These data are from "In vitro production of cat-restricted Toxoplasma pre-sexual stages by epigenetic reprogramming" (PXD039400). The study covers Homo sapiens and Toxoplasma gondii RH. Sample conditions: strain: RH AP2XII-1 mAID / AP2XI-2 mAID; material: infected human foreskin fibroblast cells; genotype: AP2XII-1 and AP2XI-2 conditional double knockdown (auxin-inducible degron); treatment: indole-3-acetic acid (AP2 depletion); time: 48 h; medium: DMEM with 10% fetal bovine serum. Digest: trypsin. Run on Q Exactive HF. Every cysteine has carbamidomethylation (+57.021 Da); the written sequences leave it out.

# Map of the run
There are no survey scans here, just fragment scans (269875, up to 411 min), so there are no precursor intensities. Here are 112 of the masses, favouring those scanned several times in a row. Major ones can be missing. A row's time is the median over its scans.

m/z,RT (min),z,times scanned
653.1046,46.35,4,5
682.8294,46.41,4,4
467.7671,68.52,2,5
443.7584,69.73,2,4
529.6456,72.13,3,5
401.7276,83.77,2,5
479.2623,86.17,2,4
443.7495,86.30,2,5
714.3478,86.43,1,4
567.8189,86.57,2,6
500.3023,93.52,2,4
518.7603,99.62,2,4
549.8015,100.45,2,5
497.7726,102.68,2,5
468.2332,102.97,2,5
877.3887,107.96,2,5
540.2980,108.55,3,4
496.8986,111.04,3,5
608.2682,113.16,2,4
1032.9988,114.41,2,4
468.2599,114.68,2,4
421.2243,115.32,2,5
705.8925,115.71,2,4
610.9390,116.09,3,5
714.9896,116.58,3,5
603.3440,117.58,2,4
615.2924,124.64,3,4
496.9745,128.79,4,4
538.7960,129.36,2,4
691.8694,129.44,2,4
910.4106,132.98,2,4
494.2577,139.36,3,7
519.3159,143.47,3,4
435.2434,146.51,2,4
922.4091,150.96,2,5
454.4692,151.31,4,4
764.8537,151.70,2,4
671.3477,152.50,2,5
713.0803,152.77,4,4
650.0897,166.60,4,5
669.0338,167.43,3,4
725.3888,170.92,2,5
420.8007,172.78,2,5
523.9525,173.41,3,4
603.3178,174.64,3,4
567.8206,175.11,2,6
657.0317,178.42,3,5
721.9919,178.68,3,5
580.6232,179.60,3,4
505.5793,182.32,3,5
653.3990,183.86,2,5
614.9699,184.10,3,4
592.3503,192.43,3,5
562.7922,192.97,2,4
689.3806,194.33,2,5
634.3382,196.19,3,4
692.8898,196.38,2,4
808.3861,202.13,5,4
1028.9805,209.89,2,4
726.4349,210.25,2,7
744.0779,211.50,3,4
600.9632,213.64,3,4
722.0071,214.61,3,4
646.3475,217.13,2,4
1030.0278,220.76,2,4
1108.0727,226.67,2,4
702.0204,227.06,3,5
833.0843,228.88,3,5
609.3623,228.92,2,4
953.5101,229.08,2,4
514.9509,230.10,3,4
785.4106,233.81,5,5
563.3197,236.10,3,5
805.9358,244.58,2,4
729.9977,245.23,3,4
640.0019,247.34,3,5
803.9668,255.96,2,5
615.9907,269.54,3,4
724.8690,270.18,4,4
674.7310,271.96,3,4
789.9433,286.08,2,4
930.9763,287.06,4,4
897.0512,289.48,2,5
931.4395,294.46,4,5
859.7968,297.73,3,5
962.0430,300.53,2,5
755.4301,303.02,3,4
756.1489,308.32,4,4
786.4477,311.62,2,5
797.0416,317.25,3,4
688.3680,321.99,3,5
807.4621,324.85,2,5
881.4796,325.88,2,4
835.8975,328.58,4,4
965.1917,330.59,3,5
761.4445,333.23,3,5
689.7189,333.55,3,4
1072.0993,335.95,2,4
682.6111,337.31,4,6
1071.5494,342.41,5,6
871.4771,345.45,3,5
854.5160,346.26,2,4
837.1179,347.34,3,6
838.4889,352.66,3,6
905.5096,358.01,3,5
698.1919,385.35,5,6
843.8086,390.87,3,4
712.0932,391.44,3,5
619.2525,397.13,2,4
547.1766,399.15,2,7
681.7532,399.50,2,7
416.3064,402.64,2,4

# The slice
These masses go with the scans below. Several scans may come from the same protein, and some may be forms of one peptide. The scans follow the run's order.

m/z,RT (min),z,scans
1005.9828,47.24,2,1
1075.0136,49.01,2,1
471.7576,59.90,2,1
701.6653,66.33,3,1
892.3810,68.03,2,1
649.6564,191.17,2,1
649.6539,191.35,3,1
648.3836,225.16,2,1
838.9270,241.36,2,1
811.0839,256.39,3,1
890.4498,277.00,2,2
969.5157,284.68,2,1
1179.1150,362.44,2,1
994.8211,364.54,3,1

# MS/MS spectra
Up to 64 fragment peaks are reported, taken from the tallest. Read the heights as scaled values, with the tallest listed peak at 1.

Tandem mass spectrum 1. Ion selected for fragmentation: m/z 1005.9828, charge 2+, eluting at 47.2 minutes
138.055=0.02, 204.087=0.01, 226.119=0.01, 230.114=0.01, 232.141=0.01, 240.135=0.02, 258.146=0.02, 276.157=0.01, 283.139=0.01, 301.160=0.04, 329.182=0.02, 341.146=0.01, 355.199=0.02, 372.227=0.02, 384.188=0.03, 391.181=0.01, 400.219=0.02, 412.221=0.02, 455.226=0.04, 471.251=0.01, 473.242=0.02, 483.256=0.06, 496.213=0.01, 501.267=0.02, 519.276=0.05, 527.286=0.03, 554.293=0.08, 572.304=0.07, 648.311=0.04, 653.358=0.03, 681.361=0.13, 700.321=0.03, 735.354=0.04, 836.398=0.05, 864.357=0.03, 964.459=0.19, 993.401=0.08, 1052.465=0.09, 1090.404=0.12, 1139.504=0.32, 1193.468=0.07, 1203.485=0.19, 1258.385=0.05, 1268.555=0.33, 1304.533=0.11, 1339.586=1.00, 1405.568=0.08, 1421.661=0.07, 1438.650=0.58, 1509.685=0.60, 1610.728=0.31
Peaks accounted for: 276.16 -> y2, 391.18 -> y3, 519.28 -> y4, 648.31 -> y5, 735.35 -> y6, 836.40 -> y7, 1052.47 -> y9, 1139.50 -> y10, 1268.56 -> y11, 1339.59 -> y12, 1438.65 -> y13, 1509.69 -> y14, 1610.73 -> y15, 258.15 -> b3, 329.18 -> b4, 400.22 -> b5, 501.27 -> b6, 572.30 -> b7, 240.14 -> b3-H2O, 483.26 -> b6-H2O, 554.29 -> b7-H2O, 653.36 -> b8-H2O, 230.11 -> TGA internal
Assignment: VTGAATAVAESSETSEKDEK as its M+1 isotope (0.99)
From: HTH La-type RNA-binding domain-containing protein (TGRH88_082300, A0A7J6K4M3, Toxoplasma gondii)

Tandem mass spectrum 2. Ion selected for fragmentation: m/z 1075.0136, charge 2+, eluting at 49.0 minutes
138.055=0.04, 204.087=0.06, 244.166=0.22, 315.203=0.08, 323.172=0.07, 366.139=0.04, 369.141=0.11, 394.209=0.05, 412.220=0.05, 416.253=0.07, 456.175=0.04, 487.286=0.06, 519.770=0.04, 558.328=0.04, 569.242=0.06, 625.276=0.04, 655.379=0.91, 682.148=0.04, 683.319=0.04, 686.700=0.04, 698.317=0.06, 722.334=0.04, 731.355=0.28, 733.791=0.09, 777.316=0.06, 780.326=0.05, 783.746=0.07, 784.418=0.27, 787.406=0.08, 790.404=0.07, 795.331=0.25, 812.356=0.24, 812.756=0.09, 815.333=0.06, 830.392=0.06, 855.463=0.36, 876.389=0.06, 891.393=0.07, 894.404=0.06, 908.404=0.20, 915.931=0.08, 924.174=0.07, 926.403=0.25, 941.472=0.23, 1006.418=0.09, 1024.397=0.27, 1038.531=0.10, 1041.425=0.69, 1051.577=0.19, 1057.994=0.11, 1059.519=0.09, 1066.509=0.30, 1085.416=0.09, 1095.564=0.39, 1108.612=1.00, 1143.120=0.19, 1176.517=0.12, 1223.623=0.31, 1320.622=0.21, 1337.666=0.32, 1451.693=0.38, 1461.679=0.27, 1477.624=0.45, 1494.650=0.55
Peaks accounted for: 244.17 -> y2, 315.20 -> y3, 416.25 -> y4, 487.29 -> y5, 558.33 -> y6, 655.38 -> y7, 784.42 -> y8, 855.46 -> y9, 1051.58 -> y11, 1108.61 -> y12, 1223.62 -> y13, 1337.67 -> y14, 1451.69 -> y15, 790.40 -> y16 2+, 369.14 -> b4, 456.18 -> b5, 698.32 -> b7, 812.36 -> b8, 926.40 -> b9, 1041.43 -> b10, 1494.65 -> b15, 1320.62 -> y14-NH3, 795.33 -> b8-NH3, 908.40 -> b9-H2O, 1024.40 -> b10-NH3, 1477.62 -> b15-NH3, 1066.51 -> parent-NH3 2+, 412.22 -> PAATA internal
Assignment: (-17.03)-QGAESNKNNDGPVAEPAATAPK (0.99)
From: HTH La-type RNA-binding domain-containing protein (TGRH88_082300, A0A7J6K4M3, Toxoplasma gondii)

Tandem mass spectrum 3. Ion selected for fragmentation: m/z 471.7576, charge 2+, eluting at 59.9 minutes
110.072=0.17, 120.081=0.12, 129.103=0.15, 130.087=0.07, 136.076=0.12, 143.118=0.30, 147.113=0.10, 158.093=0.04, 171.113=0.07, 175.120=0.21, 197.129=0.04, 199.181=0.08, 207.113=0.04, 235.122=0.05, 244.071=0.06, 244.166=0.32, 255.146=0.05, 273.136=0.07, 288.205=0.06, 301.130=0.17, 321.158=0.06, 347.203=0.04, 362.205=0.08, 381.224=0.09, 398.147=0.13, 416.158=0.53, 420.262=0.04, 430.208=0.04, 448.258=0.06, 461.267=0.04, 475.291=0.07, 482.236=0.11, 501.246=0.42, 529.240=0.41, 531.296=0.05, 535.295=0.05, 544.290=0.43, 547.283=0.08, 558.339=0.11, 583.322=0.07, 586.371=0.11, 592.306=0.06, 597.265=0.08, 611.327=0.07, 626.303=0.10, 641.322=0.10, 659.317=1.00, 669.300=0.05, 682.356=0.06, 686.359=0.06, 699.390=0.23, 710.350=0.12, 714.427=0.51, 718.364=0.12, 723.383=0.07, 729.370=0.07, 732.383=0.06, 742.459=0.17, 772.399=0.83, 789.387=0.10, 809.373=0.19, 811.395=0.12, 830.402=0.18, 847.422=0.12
Peaks accounted for: 147.11 -> y1, 244.17 -> y2, 381.22 -> y3, 544.29 -> y4, 659.32 -> y5, 772.40 -> y6, 171.11 -> b2, 129.10 -> y1-H2O, 130.09 -> y1-NH3, 321.16 -> y5-H2O 2+, 143.12 -> a2, 416.16 -> DYH internal, 529.24 -> LDYH internal, 110.07 -> Imm-H, 136.08 -> Imm-Y
Assignment: GLLDYHPK (0.99)
From: HTH La-type RNA-binding domain-containing protein (TGRH88_082300, A0A7J6K4M3, Toxoplasma gondii)

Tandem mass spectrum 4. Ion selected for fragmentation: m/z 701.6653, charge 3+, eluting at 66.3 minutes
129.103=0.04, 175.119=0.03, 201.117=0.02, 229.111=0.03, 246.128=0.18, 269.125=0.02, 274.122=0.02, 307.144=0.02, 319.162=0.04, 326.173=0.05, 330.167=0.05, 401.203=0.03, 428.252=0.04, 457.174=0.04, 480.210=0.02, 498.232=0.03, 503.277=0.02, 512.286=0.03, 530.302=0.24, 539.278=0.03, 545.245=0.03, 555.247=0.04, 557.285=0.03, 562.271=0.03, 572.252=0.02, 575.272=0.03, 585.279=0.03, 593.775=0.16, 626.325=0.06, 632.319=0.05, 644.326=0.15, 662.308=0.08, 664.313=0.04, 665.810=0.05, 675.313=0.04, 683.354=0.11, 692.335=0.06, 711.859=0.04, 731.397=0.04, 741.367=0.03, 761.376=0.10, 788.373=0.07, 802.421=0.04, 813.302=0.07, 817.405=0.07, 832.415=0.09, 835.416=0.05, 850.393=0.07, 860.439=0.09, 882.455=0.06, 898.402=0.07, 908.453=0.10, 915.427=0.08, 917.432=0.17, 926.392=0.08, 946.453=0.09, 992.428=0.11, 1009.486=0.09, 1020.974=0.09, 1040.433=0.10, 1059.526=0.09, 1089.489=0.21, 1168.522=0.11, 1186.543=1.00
Peaks accounted for: 503.28 -> y4, 632.32 -> y5, 832.42 -> y7, 992.43 -> y8, 1089.49 -> y9, 545.25 -> y9 2+, 1186.54 -> y10, 593.78 -> y10 2+, 915.43 -> y16 2+, 274.12 -> b2, 802.42 -> b7, 917.43 -> b8, 129.10 -> y1-H2O, 1168.52 -> y10-H2O, 585.28 -> b5-H2O, 246.13 -> a2, 330.17 -> ISE internal, 401.20 -> SELA internal, 428.25 -> LAKD internal
Assignment: CISELAKDPPCEAEELNK (0.90)
From: HTH La-type RNA-binding domain-containing protein (TGRH88_082300, A0A7J6K4M3, Toxoplasma gondii)

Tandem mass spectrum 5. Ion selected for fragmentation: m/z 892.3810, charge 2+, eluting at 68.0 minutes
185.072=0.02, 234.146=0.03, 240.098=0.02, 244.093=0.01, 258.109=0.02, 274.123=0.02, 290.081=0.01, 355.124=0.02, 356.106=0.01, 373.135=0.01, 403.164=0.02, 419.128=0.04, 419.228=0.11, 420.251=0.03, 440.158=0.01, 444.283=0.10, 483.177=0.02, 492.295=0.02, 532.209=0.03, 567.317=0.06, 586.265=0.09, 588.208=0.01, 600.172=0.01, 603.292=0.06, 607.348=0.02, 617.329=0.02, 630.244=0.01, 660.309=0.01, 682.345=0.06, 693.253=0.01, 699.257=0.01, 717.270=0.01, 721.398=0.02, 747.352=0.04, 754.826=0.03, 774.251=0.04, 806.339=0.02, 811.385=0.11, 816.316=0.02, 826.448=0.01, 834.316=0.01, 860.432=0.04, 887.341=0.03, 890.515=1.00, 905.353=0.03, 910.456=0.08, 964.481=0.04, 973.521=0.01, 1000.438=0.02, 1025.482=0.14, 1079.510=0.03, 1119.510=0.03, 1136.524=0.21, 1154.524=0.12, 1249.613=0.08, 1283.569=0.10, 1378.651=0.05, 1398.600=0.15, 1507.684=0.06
Peaks accounted for: 234.15 -> y2, 420.25 -> y4, 567.32 -> y5, 682.35 -> y6, 811.39 -> y7, 910.46 -> y8, 1025.48 -> y9, 1154.52 -> y10, 1283.57 -> y11, 1398.60 -> y12, 258.11 -> b3, 630.24 -> b6, 1136.52 -> y10-H2O, 754.83 -> y13-H2O 2+, 240.10 -> b3-H2O, 355.12 -> EQD-H2O internal, 373.14 -> EQD internal
Assignment: GAEQDEEDVEDFSVSK (0.99)
From: HTH La-type RNA-binding domain-containing protein (TGRH88_082300, A0A7J6K4M3, Toxoplasma gondii)

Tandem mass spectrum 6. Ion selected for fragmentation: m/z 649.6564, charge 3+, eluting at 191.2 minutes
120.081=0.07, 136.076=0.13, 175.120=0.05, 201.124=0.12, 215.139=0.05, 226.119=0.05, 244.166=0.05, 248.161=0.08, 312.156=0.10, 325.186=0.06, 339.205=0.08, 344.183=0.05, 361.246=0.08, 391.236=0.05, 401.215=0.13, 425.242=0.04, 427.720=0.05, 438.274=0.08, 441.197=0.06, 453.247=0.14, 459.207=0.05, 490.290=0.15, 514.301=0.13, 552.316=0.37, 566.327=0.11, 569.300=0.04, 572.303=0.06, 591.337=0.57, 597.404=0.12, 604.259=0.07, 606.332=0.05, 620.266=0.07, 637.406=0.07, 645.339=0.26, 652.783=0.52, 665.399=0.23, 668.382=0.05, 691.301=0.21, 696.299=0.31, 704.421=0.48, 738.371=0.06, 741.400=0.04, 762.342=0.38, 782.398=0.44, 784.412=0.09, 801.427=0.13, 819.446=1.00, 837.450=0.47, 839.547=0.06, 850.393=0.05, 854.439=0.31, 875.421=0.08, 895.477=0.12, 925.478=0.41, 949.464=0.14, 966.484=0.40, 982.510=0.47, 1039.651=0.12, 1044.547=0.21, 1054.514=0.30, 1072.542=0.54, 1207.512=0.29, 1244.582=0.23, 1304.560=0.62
Peaks accounted for: 175.12 -> y1, 620.27 -> y6, 691.30 -> y7, 762.34 -> y8, 875.42 -> y9, 569.30 -> b5, 668.38 -> b6, 854.44 -> b8, 427.72 -> b8 2+, 925.48 -> b9, 1072.54 -> b10, 1044.55 -> a10, 120.08 -> Imm-F
Assignment: RLPSDVADAFLAATDDGGR (0.99)
From: Myosin-light-chain kinase (TGVEG_322100, A0A125YJ20, Toxoplasma gondii)
Probably co-isolated: VPQLNIGDEYDITELTK/3 at m/z 650.00, with 248.16 -> y2, 325.19 -> b3, 361.25 -> y3, 438.27 -> b4, 490.29 -> y4, 552.32 -> b5, 591.34 -> y5, 665.40 -> b6, 704.42 -> y6, 819.45 -> y7, 837.45 -> b8, 982.51 -> y8, 1244.58 -> b11

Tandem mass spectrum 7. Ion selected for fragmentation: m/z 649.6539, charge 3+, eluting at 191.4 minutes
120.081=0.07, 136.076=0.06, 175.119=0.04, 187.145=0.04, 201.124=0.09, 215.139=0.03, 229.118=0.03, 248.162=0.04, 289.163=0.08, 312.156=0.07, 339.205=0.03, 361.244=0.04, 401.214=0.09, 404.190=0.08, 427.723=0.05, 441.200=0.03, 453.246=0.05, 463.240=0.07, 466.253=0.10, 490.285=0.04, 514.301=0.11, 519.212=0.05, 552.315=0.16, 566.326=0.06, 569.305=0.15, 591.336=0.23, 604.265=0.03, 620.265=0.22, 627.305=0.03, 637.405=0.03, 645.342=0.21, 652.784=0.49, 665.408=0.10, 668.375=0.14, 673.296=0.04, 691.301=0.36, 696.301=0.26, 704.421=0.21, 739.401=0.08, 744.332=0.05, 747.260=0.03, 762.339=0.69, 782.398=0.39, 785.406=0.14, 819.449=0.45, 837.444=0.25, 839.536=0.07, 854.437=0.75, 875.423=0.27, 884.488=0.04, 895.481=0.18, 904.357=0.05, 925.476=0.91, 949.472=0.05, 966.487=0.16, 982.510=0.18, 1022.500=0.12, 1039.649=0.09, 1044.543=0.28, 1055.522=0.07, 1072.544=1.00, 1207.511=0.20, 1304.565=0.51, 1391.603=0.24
Same precursor as scan 6 and at about the same time. Recurring here: scan 6's b8 2+, b9, b10, y1, y6, y7, y8 and y9.
Peaks accounted for: 175.12 -> y1, 289.16 -> y3, 404.19 -> y4, 519.21 -> y5, 620.27 -> y6, 691.30 -> y7, 762.34 -> y8, 875.42 -> y9, 1022.50 -> y10, 569.31 -> b5, 668.38 -> b6, 854.44 -> b8, 427.72 -> b8 2+, 925.48 -> b9, 463.24 -> b9 2+, 1072.54 -> b10, 673.30 -> y7-H2O, 744.33 -> y8-H2O, 1055.52 -> b10-NH3, 1044.54 -> a10, 120.08 -> Imm-F
Assignment: RLPSDVADAFLAATDDGGR (0.90)
From: Myosin-light-chain kinase (TGVEG_322100, A0A125YJ20, Toxoplasma gondii)
Probably co-isolated: VPQLNIGDEYDITELTK/3 at m/z 650.00, with 248.16 -> y2, 361.24 -> y3, 490.29 -> y4, 552.32 -> b5, 591.34 -> y5, 704.42 -> y6, 819.45 -> y7, 837.44 -> b8, 966.49 -> b9, 982.51 -> y8

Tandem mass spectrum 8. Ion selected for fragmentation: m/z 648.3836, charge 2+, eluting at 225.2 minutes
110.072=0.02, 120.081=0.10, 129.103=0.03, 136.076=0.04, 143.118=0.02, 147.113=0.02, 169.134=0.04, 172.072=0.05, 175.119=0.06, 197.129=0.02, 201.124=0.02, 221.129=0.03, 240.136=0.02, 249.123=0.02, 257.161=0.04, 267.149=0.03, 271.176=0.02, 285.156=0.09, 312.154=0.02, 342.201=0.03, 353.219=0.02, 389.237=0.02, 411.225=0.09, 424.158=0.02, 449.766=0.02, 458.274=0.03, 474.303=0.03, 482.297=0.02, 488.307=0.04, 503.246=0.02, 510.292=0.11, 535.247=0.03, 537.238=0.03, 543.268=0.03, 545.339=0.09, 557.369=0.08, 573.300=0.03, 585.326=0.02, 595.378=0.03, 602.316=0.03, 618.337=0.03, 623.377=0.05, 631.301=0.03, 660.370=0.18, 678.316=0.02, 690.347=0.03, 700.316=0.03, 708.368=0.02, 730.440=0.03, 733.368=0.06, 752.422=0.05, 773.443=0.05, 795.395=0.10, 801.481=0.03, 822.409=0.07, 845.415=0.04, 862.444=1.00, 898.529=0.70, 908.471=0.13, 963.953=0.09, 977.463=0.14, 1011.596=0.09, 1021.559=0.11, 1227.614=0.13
Peaks accounted for: 147.11 -> y1, 389.24 -> y3, 488.31 -> y4, 730.44 -> y6, 801.48 -> y7, 898.53 -> y8, 449.77 -> y8 2+, 1011.60 -> y9, 172.07 -> b2, 285.16 -> b3, 129.10 -> y1-H2O, 267.15 -> b3-H2O, 257.16 -> a3, 342.20 -> LEV internal, 411.23 -> PALE internal, 510.29 -> PALEV internal, 623.38 -> PALEVL internal
Assignment: GNILPALEVLEK (0.99)
From: Adenosine/AMP deaminase domain-containing protein (BN1205_043570, B9Q017, Toxoplasma gondii)

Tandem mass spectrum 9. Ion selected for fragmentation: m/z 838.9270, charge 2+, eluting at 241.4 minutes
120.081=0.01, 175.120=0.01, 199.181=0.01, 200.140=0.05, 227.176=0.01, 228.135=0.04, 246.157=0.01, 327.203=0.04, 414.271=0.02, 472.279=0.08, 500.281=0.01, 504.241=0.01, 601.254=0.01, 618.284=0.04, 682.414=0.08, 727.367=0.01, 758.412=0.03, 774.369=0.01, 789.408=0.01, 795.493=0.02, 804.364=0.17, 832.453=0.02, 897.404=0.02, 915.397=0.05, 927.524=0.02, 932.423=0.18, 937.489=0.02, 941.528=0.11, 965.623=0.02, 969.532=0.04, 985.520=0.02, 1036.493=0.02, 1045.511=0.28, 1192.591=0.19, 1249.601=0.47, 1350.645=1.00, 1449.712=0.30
Peaks accounted for: 175.12 -> y1, 246.16 -> y2, 504.24 -> y4, 618.28 -> y5, 804.36 -> y6, 932.42 -> y7, 1045.51 -> y8, 1192.59 -> y9, 1249.60 -> y10, 1350.65 -> y11, 1449.71 -> y12, 228.14 -> b2, 327.20 -> b3, 601.25 -> y5-NH3, 915.40 -> y7-NH3, 200.14 -> a2, 120.08 -> Imm-F
Assignment: NLVTGFLQWNEEAR (0.99)
From: Myosin-light-chain kinase (TGVEG_322100, A0A125YJ20, Toxoplasma gondii)

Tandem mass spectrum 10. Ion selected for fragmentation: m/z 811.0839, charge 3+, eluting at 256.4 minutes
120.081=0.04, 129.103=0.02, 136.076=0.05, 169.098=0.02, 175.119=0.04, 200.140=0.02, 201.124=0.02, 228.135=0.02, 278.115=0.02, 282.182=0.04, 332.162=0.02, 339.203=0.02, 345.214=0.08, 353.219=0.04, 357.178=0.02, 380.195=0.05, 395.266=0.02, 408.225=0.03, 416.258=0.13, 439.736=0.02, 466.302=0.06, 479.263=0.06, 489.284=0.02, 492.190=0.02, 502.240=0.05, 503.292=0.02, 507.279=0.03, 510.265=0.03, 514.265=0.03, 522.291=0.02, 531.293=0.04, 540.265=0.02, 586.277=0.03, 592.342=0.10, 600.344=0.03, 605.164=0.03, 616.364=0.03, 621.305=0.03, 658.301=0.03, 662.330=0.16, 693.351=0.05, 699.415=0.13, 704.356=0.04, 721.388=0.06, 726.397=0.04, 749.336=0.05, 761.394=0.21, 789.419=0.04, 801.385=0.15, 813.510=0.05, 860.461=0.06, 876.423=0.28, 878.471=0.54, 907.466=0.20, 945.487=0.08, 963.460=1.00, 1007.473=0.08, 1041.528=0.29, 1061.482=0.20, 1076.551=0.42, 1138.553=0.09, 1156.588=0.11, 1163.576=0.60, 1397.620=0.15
Peaks accounted for: 175.12 -> y1, 416.26 -> y3, 531.29 -> y4, 662.33 -> y5, 761.39 -> y6, 876.42 -> y7, 963.46 -> y8, 1076.55 -> y9, 1163.58 -> y10, 380.20 -> b3, 479.26 -> b4, 592.34 -> b5, 878.47 -> b8, 439.74 -> b8 2+, 1041.53 -> b9, 514.27 -> y4-NH3, 789.42 -> b7-H2O, 860.46 -> b8-H2O, 1138.55 -> b10-NH3, 200.14 -> NL-CO internal, 201.12 -> LS internal, 228.14 -> NL internal, 278.12 -> YN internal, 357.18 -> DLQ internal, 136.08 -> Imm-Y
Assignment: ELHVLSQAYNLSLSDVMDLQR (0.99)
From: Adenosine/AMP deaminase domain-containing protein (BN1205_043570, B9Q017, Toxoplasma gondii)

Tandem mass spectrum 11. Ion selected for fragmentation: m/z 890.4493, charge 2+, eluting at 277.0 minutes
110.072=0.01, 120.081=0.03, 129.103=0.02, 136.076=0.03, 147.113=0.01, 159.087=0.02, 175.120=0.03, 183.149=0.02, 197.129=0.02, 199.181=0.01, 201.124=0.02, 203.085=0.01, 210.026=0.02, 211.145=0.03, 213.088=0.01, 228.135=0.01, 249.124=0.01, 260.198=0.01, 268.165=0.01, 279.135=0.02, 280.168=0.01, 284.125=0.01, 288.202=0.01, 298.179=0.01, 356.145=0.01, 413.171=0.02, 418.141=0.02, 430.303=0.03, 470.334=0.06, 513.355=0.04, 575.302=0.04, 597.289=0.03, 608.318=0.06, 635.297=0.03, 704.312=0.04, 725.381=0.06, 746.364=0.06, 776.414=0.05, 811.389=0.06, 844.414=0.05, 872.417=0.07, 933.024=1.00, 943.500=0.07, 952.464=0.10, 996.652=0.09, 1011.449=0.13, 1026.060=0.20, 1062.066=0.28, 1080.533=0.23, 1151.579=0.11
Peaks accounted for: none
Assignment: no confident match

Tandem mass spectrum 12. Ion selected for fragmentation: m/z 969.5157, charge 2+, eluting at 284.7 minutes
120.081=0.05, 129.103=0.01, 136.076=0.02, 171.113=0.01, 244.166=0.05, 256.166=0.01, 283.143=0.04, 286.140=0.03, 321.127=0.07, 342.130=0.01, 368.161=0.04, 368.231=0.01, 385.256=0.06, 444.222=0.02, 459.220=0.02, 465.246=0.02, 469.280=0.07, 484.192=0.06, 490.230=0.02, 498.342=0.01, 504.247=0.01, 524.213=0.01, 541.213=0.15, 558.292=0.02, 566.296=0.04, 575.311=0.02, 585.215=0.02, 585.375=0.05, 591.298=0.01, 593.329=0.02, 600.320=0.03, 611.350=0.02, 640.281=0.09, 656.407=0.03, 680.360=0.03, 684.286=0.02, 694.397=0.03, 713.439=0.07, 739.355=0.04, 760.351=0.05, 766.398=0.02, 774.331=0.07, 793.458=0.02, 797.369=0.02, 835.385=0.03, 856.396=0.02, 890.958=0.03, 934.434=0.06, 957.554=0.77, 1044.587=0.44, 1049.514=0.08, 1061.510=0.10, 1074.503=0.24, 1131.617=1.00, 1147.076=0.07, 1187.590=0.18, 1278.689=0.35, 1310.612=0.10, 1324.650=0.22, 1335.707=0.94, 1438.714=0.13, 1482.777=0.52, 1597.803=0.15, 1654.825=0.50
Peaks accounted for: 385.26 -> y3, 498.34 -> y4, 585.38 -> y5, 656.41 -> y6, 713.44 -> y7, 957.55 -> y9, 1044.59 -> y10, 1131.62 -> y11, 1278.69 -> y12, 1335.71 -> y13, 1482.78 -> y14, 1597.80 -> y15, 1654.83 -> y16, 171.11 -> b2, 368.23 -> y3-NH3, 286.14 -> IGD internal, 120.08 -> Imm-F
Assignment: VAIGDFGFSSPFGASLPIR (0.99)
From: Myosin-light-chain kinase (TGVEG_322100, A0A125YJ20, Toxoplasma gondii)

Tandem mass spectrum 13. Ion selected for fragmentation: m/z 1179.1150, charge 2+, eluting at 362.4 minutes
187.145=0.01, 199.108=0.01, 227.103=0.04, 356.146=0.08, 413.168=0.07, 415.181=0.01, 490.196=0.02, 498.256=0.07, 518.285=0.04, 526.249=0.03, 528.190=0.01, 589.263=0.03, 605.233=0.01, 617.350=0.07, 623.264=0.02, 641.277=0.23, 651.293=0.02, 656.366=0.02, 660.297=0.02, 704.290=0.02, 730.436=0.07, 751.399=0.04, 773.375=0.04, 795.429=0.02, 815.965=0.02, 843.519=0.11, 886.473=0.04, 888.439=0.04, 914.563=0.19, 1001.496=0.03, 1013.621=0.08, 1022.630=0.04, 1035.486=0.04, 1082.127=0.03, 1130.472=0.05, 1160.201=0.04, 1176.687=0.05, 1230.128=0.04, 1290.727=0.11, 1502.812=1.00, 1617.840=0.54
Peaks accounted for: 518.29 -> y4, 617.35 -> y5, 730.44 -> y6, 843.52 -> y7, 914.56 -> y8, 1013.62 -> y9, 1176.69 -> y10, 1290.73 -> y11, 1502.81 -> y13, 1617.84 -> y14, 187.15 -> a2, 199.11 -> PE-CO internal, 227.10 -> PE internal, 356.15 -> PEE internal, 413.17 -> PEEG internal, 415.18 -> EGID internal, 490.20 -> PDNY internal, 526.25 -> PEEGI internal, 589.26 -> PDNYV internal, 641.28 -> PEEGID internal, 660.30 -> PDNYVA internal
Assignment: TIPEEGIDPDNYVALLVEELK (0.98)
From: Adenosine/AMP deaminase domain-containing protein (BN1205_043570, B9Q017, Toxoplasma gondii)

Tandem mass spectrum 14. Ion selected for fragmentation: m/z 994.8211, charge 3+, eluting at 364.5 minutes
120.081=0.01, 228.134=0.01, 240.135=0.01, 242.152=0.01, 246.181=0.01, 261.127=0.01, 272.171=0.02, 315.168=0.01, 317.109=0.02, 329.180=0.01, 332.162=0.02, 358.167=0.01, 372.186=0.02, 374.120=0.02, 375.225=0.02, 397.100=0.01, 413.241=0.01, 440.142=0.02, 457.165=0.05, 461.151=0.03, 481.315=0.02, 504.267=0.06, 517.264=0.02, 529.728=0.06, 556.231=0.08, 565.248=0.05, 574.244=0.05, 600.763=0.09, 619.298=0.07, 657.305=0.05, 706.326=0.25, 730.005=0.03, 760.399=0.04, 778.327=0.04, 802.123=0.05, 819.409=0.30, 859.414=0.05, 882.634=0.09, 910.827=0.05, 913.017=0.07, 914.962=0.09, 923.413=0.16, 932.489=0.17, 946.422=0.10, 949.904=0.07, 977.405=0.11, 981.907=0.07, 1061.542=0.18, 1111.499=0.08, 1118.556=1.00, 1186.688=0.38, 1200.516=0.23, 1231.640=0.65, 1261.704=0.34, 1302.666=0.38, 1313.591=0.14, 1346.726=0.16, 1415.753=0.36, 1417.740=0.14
Peaks accounted for: none
Assignment: none found

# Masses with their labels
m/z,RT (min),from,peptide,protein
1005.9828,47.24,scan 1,VTGAATAVAESSETSEKDEK as its M+1 isotope,HTH La-type RNA-binding domain-containing protein (A0A7J6K4M3)
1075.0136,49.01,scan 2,(-17.03)-QGAESNKNNDGPVAEPAATAPK,HTH La-type RNA-binding domain-containing protein (A0A7J6K4M3)
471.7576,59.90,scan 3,GLLDYHPK,HTH La-type RNA-binding domain-containing protein (A0A7J6K4M3)
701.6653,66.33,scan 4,CISELAKDPPCEAEELNK,HTH La-type RNA-binding domain-containing protein (A0A7J6K4M3)
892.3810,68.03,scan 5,GAEQDEEDVEDFSVSK,HTH La-type RNA-binding domain-containing protein (A0A7J6K4M3)
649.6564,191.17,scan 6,RLPSDVADAFLAATDDGGR,Myosin-light-chain kinase (A0A125YJ20)
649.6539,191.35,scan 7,RLPSDVADAFLAATDDGGR,Myosin-light-chain kinase (A0A125YJ20)
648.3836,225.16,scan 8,GNILPALEVLEK,Adenosine/AMP deaminase domain-containing protein (B9Q017)
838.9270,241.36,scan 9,NLVTGFLQWNEEAR,Myosin-light-chain kinase (A0A125YJ20)
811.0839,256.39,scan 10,ELHVLSQAYNLSLSDVMDLQR,Adenosine/AMP deaminase domain-containing protein (B9Q017)
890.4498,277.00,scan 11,unlabelled,-
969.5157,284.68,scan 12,VAIGDFGFSSPFGASLPIR,Myosin-light-chain kinase (A0A125YJ20)
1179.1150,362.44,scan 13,TIPEEGIDPDNYVALLVEELK,Adenosine/AMP deaminase domain-containing protein (B9Q017)
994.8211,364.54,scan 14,unlabelled,-

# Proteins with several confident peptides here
- Scans 1, 2, 3, 4 and 5: 5 peptides of HTH La-type RNA-binding domain-containing protein (TGRH88_082300, A0A7J6K4M3, Toxoplasma gondii). These scans cover residues 365-372, 414-447 and 480-521 of its 543 residues.
- Scans 6, 7, 9 and 12: 3 peptides of Myosin-light-chain kinase (TGVEG_322100, A0A125YJ20, Toxoplasma gondii). These scans cover residues 394-412 and 499-531 of its 541 residues.
- Scans 8, 10 and 13: 3 peptides of Adenosine/AMP deaminase domain-containing protein (BN1205_043570, B9Q017, Toxoplasma gondii). These scans cover residues 121-141, 198-209 and 321-341 of its 366 residues.